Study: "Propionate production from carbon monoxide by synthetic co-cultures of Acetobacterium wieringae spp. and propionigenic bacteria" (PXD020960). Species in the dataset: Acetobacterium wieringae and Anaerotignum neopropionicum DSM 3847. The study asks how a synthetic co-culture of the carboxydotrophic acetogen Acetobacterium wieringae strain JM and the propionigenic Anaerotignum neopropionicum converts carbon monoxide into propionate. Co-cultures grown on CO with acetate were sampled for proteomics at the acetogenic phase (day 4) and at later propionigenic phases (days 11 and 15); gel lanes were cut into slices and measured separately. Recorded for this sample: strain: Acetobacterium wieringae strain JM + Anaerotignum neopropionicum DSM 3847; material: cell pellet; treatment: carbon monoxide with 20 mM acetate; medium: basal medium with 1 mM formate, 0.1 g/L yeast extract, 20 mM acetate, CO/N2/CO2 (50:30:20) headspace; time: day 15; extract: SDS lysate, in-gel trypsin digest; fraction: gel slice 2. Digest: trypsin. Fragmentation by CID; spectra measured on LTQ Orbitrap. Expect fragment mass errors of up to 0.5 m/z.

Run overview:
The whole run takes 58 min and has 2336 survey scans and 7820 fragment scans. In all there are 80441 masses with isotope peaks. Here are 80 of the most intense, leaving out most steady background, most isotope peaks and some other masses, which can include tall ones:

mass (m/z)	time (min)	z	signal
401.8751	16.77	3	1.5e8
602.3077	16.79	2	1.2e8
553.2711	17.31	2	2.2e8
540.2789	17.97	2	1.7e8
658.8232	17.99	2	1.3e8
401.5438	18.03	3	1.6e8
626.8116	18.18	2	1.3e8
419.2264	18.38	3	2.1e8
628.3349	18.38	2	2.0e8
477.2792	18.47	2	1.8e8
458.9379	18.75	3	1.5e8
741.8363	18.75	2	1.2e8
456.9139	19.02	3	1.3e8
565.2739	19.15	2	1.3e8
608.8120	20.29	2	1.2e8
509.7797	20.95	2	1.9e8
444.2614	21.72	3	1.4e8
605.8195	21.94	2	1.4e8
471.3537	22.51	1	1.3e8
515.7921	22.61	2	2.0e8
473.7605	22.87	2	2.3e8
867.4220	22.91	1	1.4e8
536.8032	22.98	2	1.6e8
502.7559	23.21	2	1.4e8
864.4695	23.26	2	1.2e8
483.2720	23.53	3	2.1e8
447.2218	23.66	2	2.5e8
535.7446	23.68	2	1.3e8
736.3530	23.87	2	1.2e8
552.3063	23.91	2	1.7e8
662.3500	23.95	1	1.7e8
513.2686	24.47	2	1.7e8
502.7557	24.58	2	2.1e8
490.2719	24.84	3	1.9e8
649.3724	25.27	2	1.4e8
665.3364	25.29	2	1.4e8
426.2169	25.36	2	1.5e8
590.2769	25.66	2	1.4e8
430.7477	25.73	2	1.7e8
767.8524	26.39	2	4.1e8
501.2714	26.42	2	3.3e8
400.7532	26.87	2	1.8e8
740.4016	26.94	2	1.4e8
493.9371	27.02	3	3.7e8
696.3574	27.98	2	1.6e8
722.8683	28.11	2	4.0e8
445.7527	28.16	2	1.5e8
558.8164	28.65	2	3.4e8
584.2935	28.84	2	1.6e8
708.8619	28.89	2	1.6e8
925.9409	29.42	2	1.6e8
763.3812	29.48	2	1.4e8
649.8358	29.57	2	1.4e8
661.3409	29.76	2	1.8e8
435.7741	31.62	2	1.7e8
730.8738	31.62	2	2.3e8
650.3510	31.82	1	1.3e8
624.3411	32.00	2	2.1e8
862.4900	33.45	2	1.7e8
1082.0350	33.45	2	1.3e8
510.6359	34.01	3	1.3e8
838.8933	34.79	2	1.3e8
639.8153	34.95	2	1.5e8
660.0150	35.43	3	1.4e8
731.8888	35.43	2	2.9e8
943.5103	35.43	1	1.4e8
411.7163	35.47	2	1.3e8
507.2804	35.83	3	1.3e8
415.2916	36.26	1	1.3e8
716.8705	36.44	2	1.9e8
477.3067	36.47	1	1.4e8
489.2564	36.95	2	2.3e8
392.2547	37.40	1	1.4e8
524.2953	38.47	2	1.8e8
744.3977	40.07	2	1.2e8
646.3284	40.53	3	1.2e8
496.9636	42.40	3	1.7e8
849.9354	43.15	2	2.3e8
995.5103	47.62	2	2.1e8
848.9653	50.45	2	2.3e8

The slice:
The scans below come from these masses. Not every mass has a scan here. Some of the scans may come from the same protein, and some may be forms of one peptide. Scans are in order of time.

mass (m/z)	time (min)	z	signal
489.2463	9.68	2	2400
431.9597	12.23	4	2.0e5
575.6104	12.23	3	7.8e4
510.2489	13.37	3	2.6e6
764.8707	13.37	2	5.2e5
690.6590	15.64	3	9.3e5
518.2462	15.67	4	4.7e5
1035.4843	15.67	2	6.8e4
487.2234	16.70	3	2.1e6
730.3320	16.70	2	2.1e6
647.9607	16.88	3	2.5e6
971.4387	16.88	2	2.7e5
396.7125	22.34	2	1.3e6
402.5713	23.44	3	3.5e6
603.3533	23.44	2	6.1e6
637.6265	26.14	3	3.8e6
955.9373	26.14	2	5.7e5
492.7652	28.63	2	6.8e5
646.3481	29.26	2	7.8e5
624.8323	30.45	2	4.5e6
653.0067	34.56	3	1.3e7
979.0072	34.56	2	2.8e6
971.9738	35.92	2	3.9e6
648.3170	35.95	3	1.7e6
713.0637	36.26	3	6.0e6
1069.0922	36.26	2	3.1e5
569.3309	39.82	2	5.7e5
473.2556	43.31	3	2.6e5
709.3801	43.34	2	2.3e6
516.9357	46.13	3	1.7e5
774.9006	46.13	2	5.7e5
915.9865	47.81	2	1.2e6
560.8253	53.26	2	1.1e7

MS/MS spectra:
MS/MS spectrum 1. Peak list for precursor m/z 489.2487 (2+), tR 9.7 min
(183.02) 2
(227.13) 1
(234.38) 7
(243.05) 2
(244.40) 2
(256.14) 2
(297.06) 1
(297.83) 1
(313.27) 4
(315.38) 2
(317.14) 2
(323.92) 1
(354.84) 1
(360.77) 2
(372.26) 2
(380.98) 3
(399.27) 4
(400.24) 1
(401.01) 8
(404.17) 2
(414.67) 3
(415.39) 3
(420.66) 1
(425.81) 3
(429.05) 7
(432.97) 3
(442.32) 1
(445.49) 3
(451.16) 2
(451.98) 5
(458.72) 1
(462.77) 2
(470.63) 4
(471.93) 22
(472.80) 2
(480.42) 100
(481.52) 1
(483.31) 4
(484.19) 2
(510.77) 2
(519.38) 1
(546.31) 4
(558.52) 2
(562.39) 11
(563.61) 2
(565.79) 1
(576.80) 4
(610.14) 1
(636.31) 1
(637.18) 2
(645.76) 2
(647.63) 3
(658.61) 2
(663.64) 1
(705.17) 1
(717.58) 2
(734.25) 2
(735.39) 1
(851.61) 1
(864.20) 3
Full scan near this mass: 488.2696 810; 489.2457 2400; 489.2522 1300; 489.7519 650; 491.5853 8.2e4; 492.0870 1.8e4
Peaks accounted for:
parent-H2O++ 480.42
y6 562.39
b4-NH3 399.27
a6 546.31
y8 734.25
y4 404.17
y8 iso1 735.39
b4-NH3 iso1 400.24
Peptide candidates: {"QDATASAVSK": "95%"}
From: Peptidylprolyl isomerase (FXB42_11515, A0A5D0WJC3, Acetobacterium wieringae)

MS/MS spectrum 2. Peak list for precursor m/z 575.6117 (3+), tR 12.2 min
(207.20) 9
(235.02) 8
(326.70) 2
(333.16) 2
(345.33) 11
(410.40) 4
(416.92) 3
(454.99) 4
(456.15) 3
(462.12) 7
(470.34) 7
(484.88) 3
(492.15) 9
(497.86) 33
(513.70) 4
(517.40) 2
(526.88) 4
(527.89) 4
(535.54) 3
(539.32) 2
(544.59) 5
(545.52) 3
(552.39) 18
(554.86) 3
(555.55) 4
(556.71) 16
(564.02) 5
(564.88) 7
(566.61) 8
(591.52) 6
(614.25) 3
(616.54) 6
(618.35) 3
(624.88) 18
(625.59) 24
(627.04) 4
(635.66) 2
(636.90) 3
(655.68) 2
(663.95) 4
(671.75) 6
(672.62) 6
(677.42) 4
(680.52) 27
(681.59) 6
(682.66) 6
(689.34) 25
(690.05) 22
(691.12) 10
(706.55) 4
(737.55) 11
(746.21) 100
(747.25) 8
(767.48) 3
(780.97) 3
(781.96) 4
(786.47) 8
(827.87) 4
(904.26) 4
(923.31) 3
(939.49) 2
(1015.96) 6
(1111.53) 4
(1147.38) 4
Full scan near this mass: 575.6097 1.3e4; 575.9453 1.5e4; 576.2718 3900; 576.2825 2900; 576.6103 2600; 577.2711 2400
Peaks accounted for:
y13++ 746.21
y13+++ 497.86
y12-H2O++ 680.52
y12++ 689.34
y14+++ 552.39
y11++ 624.88
y10++ 556.71
y3 345.33
a2 207.20
y7 786.47
b8++ 470.34
b10++ 591.52
y5 544.59
b11++ 627.04
y10 1111.53
b5 614.25
b8 939.49
Peptide candidates: {"AYIEHGMHNQAQPTK": "99%"}
From: Histidine--tRNA ligase (hisS, A0A136WDP9, Anaerotignum neopropionicum)

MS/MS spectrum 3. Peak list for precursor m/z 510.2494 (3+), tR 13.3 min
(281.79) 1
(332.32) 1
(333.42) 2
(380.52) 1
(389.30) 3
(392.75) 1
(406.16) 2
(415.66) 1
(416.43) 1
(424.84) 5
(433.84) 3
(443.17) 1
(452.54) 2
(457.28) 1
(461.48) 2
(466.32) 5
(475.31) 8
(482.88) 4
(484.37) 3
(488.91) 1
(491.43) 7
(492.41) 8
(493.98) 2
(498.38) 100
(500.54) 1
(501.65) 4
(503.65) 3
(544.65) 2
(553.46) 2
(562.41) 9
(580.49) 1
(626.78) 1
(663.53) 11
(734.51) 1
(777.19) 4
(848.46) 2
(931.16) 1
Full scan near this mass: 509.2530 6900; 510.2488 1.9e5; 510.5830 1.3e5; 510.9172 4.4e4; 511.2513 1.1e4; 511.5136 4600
Peaks accounted for:
y7 663.53
y6 562.41
b8-H2O++ 475.31
y5 491.43
b7-H2O++ 424.84
b7++ 433.84
b8++ 484.37
b3-H2O 406.16
b7-H2O 848.46
y11++ 553.46
Peptide candidates: {"EFM(+15.99)KQDATASAVSK": "99%"}
From: Peptidylprolyl isomerase (FXB42_11515, A0A5D0WJC3, Acetobacterium wieringae)

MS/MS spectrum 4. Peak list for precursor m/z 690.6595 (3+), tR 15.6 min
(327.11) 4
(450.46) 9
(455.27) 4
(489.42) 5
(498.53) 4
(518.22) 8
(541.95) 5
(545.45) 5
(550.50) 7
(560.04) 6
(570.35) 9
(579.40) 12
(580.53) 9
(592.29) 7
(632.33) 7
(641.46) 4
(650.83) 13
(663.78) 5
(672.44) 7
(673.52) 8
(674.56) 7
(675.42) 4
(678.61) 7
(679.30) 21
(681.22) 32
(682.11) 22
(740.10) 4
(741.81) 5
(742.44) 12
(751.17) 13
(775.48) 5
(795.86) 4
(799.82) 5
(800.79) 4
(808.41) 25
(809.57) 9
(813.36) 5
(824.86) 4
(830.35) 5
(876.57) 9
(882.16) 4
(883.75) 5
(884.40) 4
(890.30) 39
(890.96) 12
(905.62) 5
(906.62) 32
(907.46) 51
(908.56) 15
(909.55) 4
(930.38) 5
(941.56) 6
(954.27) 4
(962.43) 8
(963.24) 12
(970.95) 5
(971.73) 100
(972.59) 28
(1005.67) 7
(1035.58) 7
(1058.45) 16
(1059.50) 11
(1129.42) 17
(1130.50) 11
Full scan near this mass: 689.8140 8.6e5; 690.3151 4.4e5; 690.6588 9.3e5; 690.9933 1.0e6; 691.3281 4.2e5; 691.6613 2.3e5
Peaks accounted for:
y17++ 971.73
y16++ 890.30
b5-H2O 681.22
y8 808.41
y11 1129.42
y10 1058.45
y14++ 751.17
y10 iso1 1059.50
y11 iso1 1130.50
y8 iso1 809.57
b4 570.35
y6 592.29
b7 941.56
b6 813.36
b3 455.27
Peptide candidates: {"KYYDENKASYDTSTVSAK": "99%"}
From: Peptidylprolyl isomerase (FXB42_11515, A0A5D0WJC3, Acetobacterium wieringae)

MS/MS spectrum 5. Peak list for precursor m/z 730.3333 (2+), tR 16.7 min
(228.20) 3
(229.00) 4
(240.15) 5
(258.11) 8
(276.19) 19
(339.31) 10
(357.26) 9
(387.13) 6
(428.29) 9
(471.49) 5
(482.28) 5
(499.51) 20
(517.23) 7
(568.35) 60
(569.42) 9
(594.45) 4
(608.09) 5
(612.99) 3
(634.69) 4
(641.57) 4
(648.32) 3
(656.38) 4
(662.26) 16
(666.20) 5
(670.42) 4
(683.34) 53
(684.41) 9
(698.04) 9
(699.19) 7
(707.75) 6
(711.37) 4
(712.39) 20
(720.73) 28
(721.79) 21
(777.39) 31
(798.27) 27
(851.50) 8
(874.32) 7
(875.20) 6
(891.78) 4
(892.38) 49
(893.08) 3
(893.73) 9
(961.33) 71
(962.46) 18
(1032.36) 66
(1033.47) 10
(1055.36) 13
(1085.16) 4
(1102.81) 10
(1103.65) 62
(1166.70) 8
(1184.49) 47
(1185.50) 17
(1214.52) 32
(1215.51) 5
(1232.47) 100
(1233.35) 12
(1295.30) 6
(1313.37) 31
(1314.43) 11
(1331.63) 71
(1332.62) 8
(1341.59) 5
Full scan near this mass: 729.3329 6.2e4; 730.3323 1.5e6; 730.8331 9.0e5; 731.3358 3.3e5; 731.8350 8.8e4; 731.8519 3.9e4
Peaks accounted for:
y10 1232.47
y7 961.33
y11 1331.63
y8 1032.36
y9 1103.65
y4 568.35
y5 683.34
b8 892.38
b10 1184.49
b7 777.39
b11 1313.37
y6 798.27
b5 499.51
y2 276.19
y7 iso1 962.46
b10 iso1 1185.50
b6 662.26
b9 1055.36
y10 iso1 1233.35
b11 iso1 1314.43
y8 iso1 1033.47
b3-H2O 339.31
b3 357.26
b4 428.29
y4 iso1 569.42
y5 iso1 684.41
y2-H2O 258.11
y11 iso1 1332.62
b8-H2O 874.32
y3-H2O 387.13
b5-NH3 482.28
b2 228.20
Peptide candidates: {"KVEAAYDDYEEK": "99%"}
From: Lysine--tRNA ligase (lysS, A0ABY6HCP5, Acetobacterium wieringae)

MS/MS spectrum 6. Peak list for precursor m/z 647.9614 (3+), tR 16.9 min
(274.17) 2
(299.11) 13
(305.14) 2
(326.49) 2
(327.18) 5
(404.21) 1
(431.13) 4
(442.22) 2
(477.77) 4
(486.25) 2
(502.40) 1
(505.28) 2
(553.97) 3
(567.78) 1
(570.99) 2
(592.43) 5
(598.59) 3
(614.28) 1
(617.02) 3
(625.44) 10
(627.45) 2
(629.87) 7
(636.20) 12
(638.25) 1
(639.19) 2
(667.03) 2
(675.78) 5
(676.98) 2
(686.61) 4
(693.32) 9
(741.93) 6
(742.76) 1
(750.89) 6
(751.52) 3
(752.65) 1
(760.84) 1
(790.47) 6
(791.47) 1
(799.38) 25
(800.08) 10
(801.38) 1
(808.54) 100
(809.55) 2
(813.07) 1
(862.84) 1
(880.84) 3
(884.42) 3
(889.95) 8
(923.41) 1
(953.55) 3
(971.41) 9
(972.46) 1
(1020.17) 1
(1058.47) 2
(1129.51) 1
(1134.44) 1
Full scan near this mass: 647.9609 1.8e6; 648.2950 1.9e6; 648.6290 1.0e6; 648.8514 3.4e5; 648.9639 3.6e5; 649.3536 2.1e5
Compared with scan 4, this peptide measures about 128.09 Da lighter. Shared peaks include that scan's y6 and y14++. Shifted by that mass: that scan's b3 to 327.18 (b2 here).
Peaks accounted for:
y15++ or y8 808.54
y15-H2O++ 799.38
a2 299.11
b10++ 625.44
b8 or y9 971.41
y7 693.32
y8-H2O 790.47
y14-H2O++ 741.93
y14++ 750.89
b11++ 675.78
y6 592.43
b2 327.18
y13++ 686.61
b7 884.42
y5 505.28
y8-H2O iso1 791.47
Peptide candidates: {"YYDENKASYDTSTVSAK": "99%"}
From: Peptidylprolyl isomerase (FXB42_11515, A0A5D0WJC3, Acetobacterium wieringae)

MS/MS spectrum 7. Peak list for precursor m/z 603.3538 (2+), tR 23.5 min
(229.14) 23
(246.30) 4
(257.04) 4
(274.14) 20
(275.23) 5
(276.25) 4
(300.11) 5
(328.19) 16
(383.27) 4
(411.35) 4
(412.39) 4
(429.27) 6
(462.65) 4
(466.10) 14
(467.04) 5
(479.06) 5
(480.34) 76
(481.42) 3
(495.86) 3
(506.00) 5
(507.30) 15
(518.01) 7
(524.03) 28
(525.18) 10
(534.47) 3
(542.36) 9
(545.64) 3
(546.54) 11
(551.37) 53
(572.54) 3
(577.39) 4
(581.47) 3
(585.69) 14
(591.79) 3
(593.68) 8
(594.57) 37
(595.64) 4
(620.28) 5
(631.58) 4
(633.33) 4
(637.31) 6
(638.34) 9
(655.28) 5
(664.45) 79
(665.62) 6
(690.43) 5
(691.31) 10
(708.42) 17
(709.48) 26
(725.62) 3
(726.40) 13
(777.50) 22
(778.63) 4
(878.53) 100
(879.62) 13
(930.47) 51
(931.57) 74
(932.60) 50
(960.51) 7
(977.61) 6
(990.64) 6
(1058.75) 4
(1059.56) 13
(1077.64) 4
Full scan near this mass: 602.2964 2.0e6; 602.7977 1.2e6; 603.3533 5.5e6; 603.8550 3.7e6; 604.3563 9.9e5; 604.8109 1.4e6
Peaks accounted for:
y8 878.53
y6 664.45
y4 480.34
y5 551.37
parent-H2O++ 594.57
b8-NH3 709.48
b3 229.14
y7 777.50
b8-H2O 708.42
b4 328.19
b8 726.40
y8 iso1 879.62
b11 1059.56
y11++ 546.54
b6 542.36
b7-NH3 638.34
b10 960.51
y10++ 518.01
b7-H2O 637.31
y9 977.61
y6 iso1 665.62
b5 429.27
b7 655.28
a4 300.11
y2 246.30
y7 iso1 778.63
b5-H2O 411.35
y3 383.27
y4 iso1 481.42
Peptide candidates: {"NGGVTILAPHVK": "99%"}
From: Glucose-1-phosphate adenylyltransferase (glgC_1, A0A136WBF5, Anaerotignum neopropionicum)

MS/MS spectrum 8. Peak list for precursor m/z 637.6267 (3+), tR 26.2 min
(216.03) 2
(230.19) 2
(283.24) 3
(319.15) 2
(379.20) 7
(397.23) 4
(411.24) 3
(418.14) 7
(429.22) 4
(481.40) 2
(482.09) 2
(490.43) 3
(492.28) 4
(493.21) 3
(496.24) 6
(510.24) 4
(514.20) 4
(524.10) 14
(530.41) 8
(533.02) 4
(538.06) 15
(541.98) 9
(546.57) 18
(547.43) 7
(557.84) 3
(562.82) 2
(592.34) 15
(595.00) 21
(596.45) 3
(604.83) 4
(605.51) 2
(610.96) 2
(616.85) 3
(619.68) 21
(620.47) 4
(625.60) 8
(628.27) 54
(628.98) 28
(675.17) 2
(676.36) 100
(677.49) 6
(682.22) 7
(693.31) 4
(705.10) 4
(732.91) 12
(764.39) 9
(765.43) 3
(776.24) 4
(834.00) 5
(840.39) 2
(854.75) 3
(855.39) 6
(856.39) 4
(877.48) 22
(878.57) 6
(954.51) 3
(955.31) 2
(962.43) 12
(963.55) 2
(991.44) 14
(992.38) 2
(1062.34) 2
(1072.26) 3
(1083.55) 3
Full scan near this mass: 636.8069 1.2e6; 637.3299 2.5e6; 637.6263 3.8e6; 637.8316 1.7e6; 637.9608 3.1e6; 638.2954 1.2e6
Peaks accounted for:
y11++ 676.36
y10++ 595.00
y12++ or b12-H2O++ 732.91
y9++ 530.41
y14++ 834.00
b11++ 693.31
y4-H2O 411.24
Peptide candidates: {"EDDSIYEFEEKPANPK": "99%"}
From: Glucose-1-phosphate adenylyltransferase (glgC_1, A0A136WBF5, Anaerotignum neopropionicum)

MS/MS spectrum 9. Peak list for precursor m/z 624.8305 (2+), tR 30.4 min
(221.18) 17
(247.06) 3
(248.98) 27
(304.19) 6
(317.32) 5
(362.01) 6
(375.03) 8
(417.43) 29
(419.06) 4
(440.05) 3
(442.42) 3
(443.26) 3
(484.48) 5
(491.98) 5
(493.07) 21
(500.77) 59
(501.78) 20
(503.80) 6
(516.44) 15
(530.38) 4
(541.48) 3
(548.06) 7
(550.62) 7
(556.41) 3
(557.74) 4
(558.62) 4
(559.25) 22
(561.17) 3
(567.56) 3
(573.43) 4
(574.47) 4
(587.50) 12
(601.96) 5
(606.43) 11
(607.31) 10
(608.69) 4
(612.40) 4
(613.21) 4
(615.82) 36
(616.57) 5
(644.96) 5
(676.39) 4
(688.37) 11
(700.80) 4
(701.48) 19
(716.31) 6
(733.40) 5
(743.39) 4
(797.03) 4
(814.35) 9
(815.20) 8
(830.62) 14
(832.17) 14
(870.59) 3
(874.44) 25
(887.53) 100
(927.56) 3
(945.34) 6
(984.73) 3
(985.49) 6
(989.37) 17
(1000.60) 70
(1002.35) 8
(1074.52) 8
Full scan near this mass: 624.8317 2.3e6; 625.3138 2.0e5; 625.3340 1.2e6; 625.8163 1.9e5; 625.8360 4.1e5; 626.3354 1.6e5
Peaks accounted for:
y8 887.53
y9 1000.60
y9++ 500.77
parent-H2O++ 615.82
y3 417.43
b2 248.98
y6 701.48
a2 221.18
y4 516.44
y7 830.62
y5 587.50
b8-H2O 814.35
b10 1074.52
y2 304.19
b7-NH3 716.31
b7 733.40
b5-H2O 530.38
y8-NH3 870.59
b9-H2O 927.56
Peptide candidates: {"TFIGENAVLER": "99%"}
From: Glucose-1-phosphate adenylyltransferase (glgC_1, A0A136WBF5, Anaerotignum neopropionicum)

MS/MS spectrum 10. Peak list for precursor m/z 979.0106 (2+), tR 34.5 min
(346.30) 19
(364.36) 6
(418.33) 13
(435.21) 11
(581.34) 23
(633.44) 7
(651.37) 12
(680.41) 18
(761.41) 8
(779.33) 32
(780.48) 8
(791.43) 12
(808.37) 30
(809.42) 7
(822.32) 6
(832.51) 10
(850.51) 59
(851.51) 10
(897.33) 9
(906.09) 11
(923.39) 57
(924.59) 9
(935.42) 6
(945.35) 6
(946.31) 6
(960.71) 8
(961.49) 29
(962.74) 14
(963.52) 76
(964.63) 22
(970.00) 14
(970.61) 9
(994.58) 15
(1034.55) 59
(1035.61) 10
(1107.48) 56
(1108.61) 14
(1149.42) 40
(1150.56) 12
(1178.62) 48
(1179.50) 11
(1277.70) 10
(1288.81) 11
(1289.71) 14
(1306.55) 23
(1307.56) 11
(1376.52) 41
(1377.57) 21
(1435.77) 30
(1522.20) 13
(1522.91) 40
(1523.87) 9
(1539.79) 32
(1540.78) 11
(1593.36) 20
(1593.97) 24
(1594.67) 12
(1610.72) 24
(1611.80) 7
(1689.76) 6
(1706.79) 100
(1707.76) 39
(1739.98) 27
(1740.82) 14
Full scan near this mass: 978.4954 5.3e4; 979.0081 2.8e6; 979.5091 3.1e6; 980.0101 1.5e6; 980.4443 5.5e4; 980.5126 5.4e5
Peaks accounted for:
y16 1706.79
b9 963.52
b8 850.51
b10 1034.55
y8 923.39
y10 1107.48
y11 1178.62
b13 1376.52
b11 1149.42
y14 1522.91
y16 iso1 1707.76
b14 1539.79
b7 779.33
y7 808.37
y13 1435.77
b16 1739.98
b15 1610.72
y12 1306.55
y5 581.34
b9 iso1 964.63
b13 iso1 1377.57
b3-H2O 346.30
y6 680.41
y9 994.58
y10 iso1 1108.61
parent-H2O++ 970.00
b16 iso1 1740.82
y4 418.33
b11 iso1 1150.56
b6 651.37
y7-NH3 791.43
b14 iso1 1540.78
y12 iso1 1307.56
b4 435.21
b17++ 906.09
y11 iso1 1179.50
b12 1277.70
b10 iso1 1035.61
b8 iso1 851.51
b8-H2O 832.51
y14 iso1 1523.87
y8 iso1 924.59
b7 iso1 780.48
b7-H2O 761.41
y7 iso1 809.42
b15 iso1 1611.80
b6-H2O 633.44
a9 935.42
b9-H2O 945.35
a8 822.32
y16-NH3 1689.76
b3 364.36
Peptide candidates: {"HILASEQALADQVYAEAK": "99%"}
From: Peptidylprolyl isomerase (FXB42_11515, A0A5D0WJC3, Acetobacterium wieringae)

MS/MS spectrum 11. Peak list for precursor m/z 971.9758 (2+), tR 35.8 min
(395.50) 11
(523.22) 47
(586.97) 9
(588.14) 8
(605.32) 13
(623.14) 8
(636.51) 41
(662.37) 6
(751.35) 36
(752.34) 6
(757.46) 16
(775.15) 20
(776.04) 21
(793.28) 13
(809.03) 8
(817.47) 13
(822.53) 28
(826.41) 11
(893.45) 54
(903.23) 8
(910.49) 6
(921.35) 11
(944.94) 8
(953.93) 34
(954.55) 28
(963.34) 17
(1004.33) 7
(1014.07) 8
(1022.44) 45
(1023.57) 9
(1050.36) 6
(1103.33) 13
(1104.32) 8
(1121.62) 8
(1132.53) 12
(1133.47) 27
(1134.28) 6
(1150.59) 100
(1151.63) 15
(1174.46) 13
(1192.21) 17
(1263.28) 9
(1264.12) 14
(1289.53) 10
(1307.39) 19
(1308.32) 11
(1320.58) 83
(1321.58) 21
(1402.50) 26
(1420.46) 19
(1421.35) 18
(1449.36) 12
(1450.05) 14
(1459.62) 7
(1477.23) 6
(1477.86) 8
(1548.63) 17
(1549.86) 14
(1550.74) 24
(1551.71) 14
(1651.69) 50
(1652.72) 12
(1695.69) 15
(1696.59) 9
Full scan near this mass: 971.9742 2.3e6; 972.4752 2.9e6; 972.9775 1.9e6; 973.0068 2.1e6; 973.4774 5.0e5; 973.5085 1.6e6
Peaks accounted for:
y11 1150.59
y13 1320.58
y9 893.45
y16 1651.69
y5 523.22
y10 1022.44
y6 636.51
y7 751.35
y8 822.53
y11-NH3 1133.47
b13-H2O 1402.50
y15 1550.74
y15++ or b7-NH3 776.04
y13 iso1 1321.58
b7-H2O 775.15
b13 1420.46
b12 1307.39
b13 iso1 1421.35
b15 1548.63
y11 iso1 1151.63
b16 1695.69
y15 iso1 1551.71
y16-H2O++ 817.47
b7 793.28
b11-H2O 1174.46
b10-H2O 1103.33
b5-H2O 605.32
y11-H2O 1132.53
y16 iso1 1652.72
y16++ 826.41
b8 921.35
b12 iso1 1308.32
b12-H2O 1289.53
y10 iso1 1023.57
b16 iso1 1696.59
b5 623.14
b14 1477.86
b10 1121.62
b8-H2O 903.23
b14-H2O 1459.62
y10-H2O 1004.33
y7 iso1 752.34
b6-H2O 662.37
y11-NH3 iso1 1134.28
b9 1050.36
Peptide candidates: {"YQTTEGIQEAADLGAFTK": "99%"}
From: Peptidylprolyl isomerase (FXB42_11515, A0A5D0WJC3, Acetobacterium wieringae)

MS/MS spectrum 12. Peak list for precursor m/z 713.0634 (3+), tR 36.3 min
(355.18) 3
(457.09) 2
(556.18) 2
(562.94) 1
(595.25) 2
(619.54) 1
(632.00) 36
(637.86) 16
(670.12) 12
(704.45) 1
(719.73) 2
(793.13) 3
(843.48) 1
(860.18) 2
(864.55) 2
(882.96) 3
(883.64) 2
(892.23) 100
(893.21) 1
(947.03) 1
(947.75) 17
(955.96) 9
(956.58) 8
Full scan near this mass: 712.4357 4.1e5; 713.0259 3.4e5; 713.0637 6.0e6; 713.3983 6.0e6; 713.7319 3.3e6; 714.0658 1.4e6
Peaks accounted for:
y16++ 892.23
y17+++ 637.86
y12++ 670.12
y17++ 955.96
b3 355.18
y16-H2O++ 882.96
y14++ 793.13
y13++ 719.73
y16+++ 595.25
Peptide candidates: {"LIQPTFVTM(+15.99)HPVEISPLAK": "90%"}
From: Lysine--tRNA ligase (lysS, A0ABY6HCP5, Acetobacterium wieringae)

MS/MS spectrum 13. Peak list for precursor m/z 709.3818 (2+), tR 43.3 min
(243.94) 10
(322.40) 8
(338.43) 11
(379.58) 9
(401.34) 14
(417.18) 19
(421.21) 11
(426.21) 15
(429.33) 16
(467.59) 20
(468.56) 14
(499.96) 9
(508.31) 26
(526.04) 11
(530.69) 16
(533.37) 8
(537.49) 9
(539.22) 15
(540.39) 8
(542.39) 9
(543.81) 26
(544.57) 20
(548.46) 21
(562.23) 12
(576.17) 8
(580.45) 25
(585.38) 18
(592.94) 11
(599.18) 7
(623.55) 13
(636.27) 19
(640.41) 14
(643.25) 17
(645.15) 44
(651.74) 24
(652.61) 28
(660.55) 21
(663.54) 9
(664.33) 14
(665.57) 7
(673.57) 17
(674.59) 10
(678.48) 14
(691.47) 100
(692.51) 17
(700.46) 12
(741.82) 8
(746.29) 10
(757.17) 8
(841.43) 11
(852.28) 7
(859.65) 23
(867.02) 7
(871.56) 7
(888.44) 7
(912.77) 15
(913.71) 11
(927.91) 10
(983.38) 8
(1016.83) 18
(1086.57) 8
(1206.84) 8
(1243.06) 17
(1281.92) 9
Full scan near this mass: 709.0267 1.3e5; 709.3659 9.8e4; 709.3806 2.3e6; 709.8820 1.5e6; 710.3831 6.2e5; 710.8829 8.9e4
Peaks accounted for:
y9++ 543.81
y7 859.65
y3 417.18
y5 643.25
b4-NH3 429.33
parent-H2O++ 700.46
b5-NH3 542.39
y9 1086.57
b9-H2O 983.38
b8 888.44
b8-NH3 871.56
Peptide candidates: {"TTENLSELLEIR": "90%"}
From: Lysine--tRNA ligase (lysS, A0ABY6HCP5, Acetobacterium wieringae)

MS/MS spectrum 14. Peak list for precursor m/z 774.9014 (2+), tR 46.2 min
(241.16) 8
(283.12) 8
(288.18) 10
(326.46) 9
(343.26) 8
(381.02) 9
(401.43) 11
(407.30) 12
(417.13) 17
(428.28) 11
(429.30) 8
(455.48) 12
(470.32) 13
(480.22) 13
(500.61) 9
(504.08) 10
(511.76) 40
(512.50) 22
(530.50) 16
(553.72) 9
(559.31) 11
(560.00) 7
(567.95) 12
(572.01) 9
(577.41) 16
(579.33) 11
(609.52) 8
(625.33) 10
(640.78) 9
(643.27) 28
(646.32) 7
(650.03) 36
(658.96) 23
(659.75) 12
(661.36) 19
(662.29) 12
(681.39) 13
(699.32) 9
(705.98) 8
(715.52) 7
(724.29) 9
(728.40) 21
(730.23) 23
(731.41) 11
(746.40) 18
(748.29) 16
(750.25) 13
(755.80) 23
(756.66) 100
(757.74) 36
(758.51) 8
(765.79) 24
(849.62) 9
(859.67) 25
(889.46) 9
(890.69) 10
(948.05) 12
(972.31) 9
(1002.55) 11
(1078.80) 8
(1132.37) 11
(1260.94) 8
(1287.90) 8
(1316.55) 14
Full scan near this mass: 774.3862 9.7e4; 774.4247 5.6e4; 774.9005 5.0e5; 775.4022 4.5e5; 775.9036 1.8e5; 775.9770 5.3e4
Against scan 13, the neutral mass is about 131.04 Da heavier. Recurring here: that scan's y3, y5 and y7.
Peaks accounted for:
y11-H2O++ 650.03
y5 643.27
y7 859.67
parent-H2O++ 765.79
y11++ 658.96
y3 417.13
y4 530.50
b5 577.41
y11 1316.55
b5-H2O 559.31
b9-NH3 1002.55
y2 288.18
y5-H2O 625.33
b8-NH3 889.46
b5-NH3 560.00
Peptide candidates: {"MTTENLSELLEIR": "99%"}
From: Lysine--tRNA ligase (lysS, A0ABY6HCP5, Acetobacterium wieringae)

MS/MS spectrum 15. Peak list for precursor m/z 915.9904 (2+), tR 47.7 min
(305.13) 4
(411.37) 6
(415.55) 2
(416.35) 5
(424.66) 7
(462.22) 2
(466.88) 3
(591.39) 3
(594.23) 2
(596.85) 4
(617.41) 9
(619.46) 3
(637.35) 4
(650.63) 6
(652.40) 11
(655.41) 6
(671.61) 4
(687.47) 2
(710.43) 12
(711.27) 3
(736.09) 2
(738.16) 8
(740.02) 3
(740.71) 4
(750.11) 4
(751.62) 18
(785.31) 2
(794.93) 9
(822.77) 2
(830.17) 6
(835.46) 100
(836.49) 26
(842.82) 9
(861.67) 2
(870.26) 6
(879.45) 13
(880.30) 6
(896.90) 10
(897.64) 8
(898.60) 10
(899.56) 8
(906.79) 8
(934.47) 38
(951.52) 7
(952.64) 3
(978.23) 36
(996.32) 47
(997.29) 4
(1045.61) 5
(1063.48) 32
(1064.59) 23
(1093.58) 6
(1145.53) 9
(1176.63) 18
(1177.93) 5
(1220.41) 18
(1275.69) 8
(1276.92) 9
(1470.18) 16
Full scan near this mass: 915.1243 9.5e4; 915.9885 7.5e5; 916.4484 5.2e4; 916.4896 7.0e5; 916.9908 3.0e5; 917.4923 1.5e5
Peaks accounted for:
y7 835.46
b11 996.32
y8 934.47
y9 1063.48
y7 iso1 836.49
y9 iso1 1064.59
y10 1176.63
b10-H2O 879.45
parent-H2O++ 906.79
y6 738.16
b10 897.64
y11 1275.69
b10-H2O iso1 880.30
b8 655.41
b12 1093.58
y9-H2O 1045.61
b11 iso1 997.29
b8-H2O 637.35
y5 591.39
y4 462.22
Peptide candidates: {"GAAATIAVLEVPFEEASR": "90%"}
From: Glucose-1-phosphate adenylyltransferase (glgC_1, A0A136WBF5, Anaerotignum neopropionicum)

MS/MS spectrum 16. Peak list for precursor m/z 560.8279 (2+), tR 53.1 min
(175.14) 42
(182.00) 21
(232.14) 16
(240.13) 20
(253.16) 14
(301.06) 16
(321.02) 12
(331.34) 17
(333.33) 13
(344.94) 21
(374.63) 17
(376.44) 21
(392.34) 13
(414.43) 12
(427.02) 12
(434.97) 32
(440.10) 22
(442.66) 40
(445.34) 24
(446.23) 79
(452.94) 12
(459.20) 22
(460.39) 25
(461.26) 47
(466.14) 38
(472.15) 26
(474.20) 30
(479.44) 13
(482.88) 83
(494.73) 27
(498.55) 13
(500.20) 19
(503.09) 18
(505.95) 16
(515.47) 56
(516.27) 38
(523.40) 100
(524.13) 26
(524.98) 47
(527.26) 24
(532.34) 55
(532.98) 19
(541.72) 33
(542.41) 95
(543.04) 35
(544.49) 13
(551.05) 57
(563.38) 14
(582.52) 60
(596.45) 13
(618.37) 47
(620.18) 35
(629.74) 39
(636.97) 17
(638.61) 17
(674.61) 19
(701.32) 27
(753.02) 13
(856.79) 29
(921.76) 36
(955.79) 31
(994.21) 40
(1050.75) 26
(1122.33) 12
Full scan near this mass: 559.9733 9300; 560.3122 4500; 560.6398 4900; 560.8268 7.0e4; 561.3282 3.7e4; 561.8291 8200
Peaks accounted for: none made
Peptide candidates: no peptide assigned

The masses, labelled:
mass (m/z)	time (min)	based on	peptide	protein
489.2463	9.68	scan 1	QDATASAVSK	Peptidylprolyl isomerase (A0A5D0WJC3)
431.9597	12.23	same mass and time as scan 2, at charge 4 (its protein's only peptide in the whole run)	AYIEHGMHNQAQPTK	hisS (rests on one peptide)
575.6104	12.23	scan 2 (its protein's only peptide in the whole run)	AYIEHGMHNQAQPTK	hisS (rests on one peptide)
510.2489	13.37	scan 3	EFM(+15.99)KQDATASAVSK	Peptidylprolyl isomerase (A0A5D0WJC3)
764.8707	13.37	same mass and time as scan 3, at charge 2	EFM(+15.99)KQDATASAVSK	Peptidylprolyl isomerase (A0A5D0WJC3)
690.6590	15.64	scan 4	KYYDENKASYDTSTVSAK	Peptidylprolyl isomerase (A0A5D0WJC3)
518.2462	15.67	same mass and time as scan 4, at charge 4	KYYDENKASYDTSTVSAK	Peptidylprolyl isomerase (A0A5D0WJC3)
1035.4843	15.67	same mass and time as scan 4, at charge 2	KYYDENKASYDTSTVSAK	Peptidylprolyl isomerase (A0A5D0WJC3)
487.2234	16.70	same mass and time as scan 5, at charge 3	KVEAAYDDYEEK	lysS
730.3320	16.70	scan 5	KVEAAYDDYEEK	lysS
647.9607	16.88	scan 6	YYDENKASYDTSTVSAK	Peptidylprolyl isomerase (A0A5D0WJC3)
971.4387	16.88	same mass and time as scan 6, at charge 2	YYDENKASYDTSTVSAK	Peptidylprolyl isomerase (A0A5D0WJC3)
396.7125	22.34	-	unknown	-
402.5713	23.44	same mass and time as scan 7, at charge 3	NGGVTILAPHVK	Glucose-1-phosphate adenylyltransferase (A0A136WBF5)
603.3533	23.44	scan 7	NGGVTILAPHVK	Glucose-1-phosphate adenylyltransferase (A0A136WBF5)
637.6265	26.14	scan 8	EDDSIYEFEEKPANPK	Glucose-1-phosphate adenylyltransferase (A0A136WBF5)
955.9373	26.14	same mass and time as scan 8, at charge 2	EDDSIYEFEEKPANPK	Glucose-1-phosphate adenylyltransferase (A0A136WBF5)
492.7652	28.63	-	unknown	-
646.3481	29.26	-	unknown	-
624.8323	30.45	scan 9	TFIGENAVLER	Glucose-1-phosphate adenylyltransferase (A0A136WBF5)
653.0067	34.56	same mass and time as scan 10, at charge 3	HILASEQALADQVYAEAK	Peptidylprolyl isomerase (A0A5D0WJC3)
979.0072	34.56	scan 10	HILASEQALADQVYAEAK	Peptidylprolyl isomerase (A0A5D0WJC3)
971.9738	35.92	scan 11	YQTTEGIQEAADLGAFTK	Peptidylprolyl isomerase (A0A5D0WJC3)
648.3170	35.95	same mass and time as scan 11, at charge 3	YQTTEGIQEAADLGAFTK	Peptidylprolyl isomerase (A0A5D0WJC3)
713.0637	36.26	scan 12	LIQPTFVTM(+15.99)HPVEISPLAK	lysS
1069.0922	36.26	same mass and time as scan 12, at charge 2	LIQPTFVTM(+15.99)HPVEISPLAK	lysS
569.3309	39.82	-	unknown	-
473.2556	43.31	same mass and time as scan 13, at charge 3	TTENLSELLEIR	lysS
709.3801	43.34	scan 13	TTENLSELLEIR	lysS
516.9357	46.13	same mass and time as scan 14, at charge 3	MTTENLSELLEIR	lysS
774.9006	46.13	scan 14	MTTENLSELLEIR	lysS
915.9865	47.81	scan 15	GAAATIAVLEVPFEEASR	Glucose-1-phosphate adenylyltransferase (A0A136WBF5)
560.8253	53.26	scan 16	unknown	-

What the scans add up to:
- Scans 1, 3, 4, 6, 10 and 11: 6 peptides of Peptidylprolyl isomerase (FXB42_11515, A0A5D0WJC3, Acetobacterium wieringae). These scans cover residues 289-302, 321-356 and 371-388 of its 495 residues.
- Scans 5, 12, 13 and 14: 4 peptides of Lysine--tRNA ligase (lysS, A0ABY6HCP5, Acetobacterium wieringae). These scans cover residues 1-13, 41-52 and 367-385 of its 488 residues.
- Scans 7, 8, 9 and 15: 4 peptides of Glucose-1-phosphate adenylyltransferase (glgC_1, A0A136WBF5, Anaerotignum neopropionicum). These scans cover residues 82-93, 147-164, 172-187 and 334-344 of its 424 residues.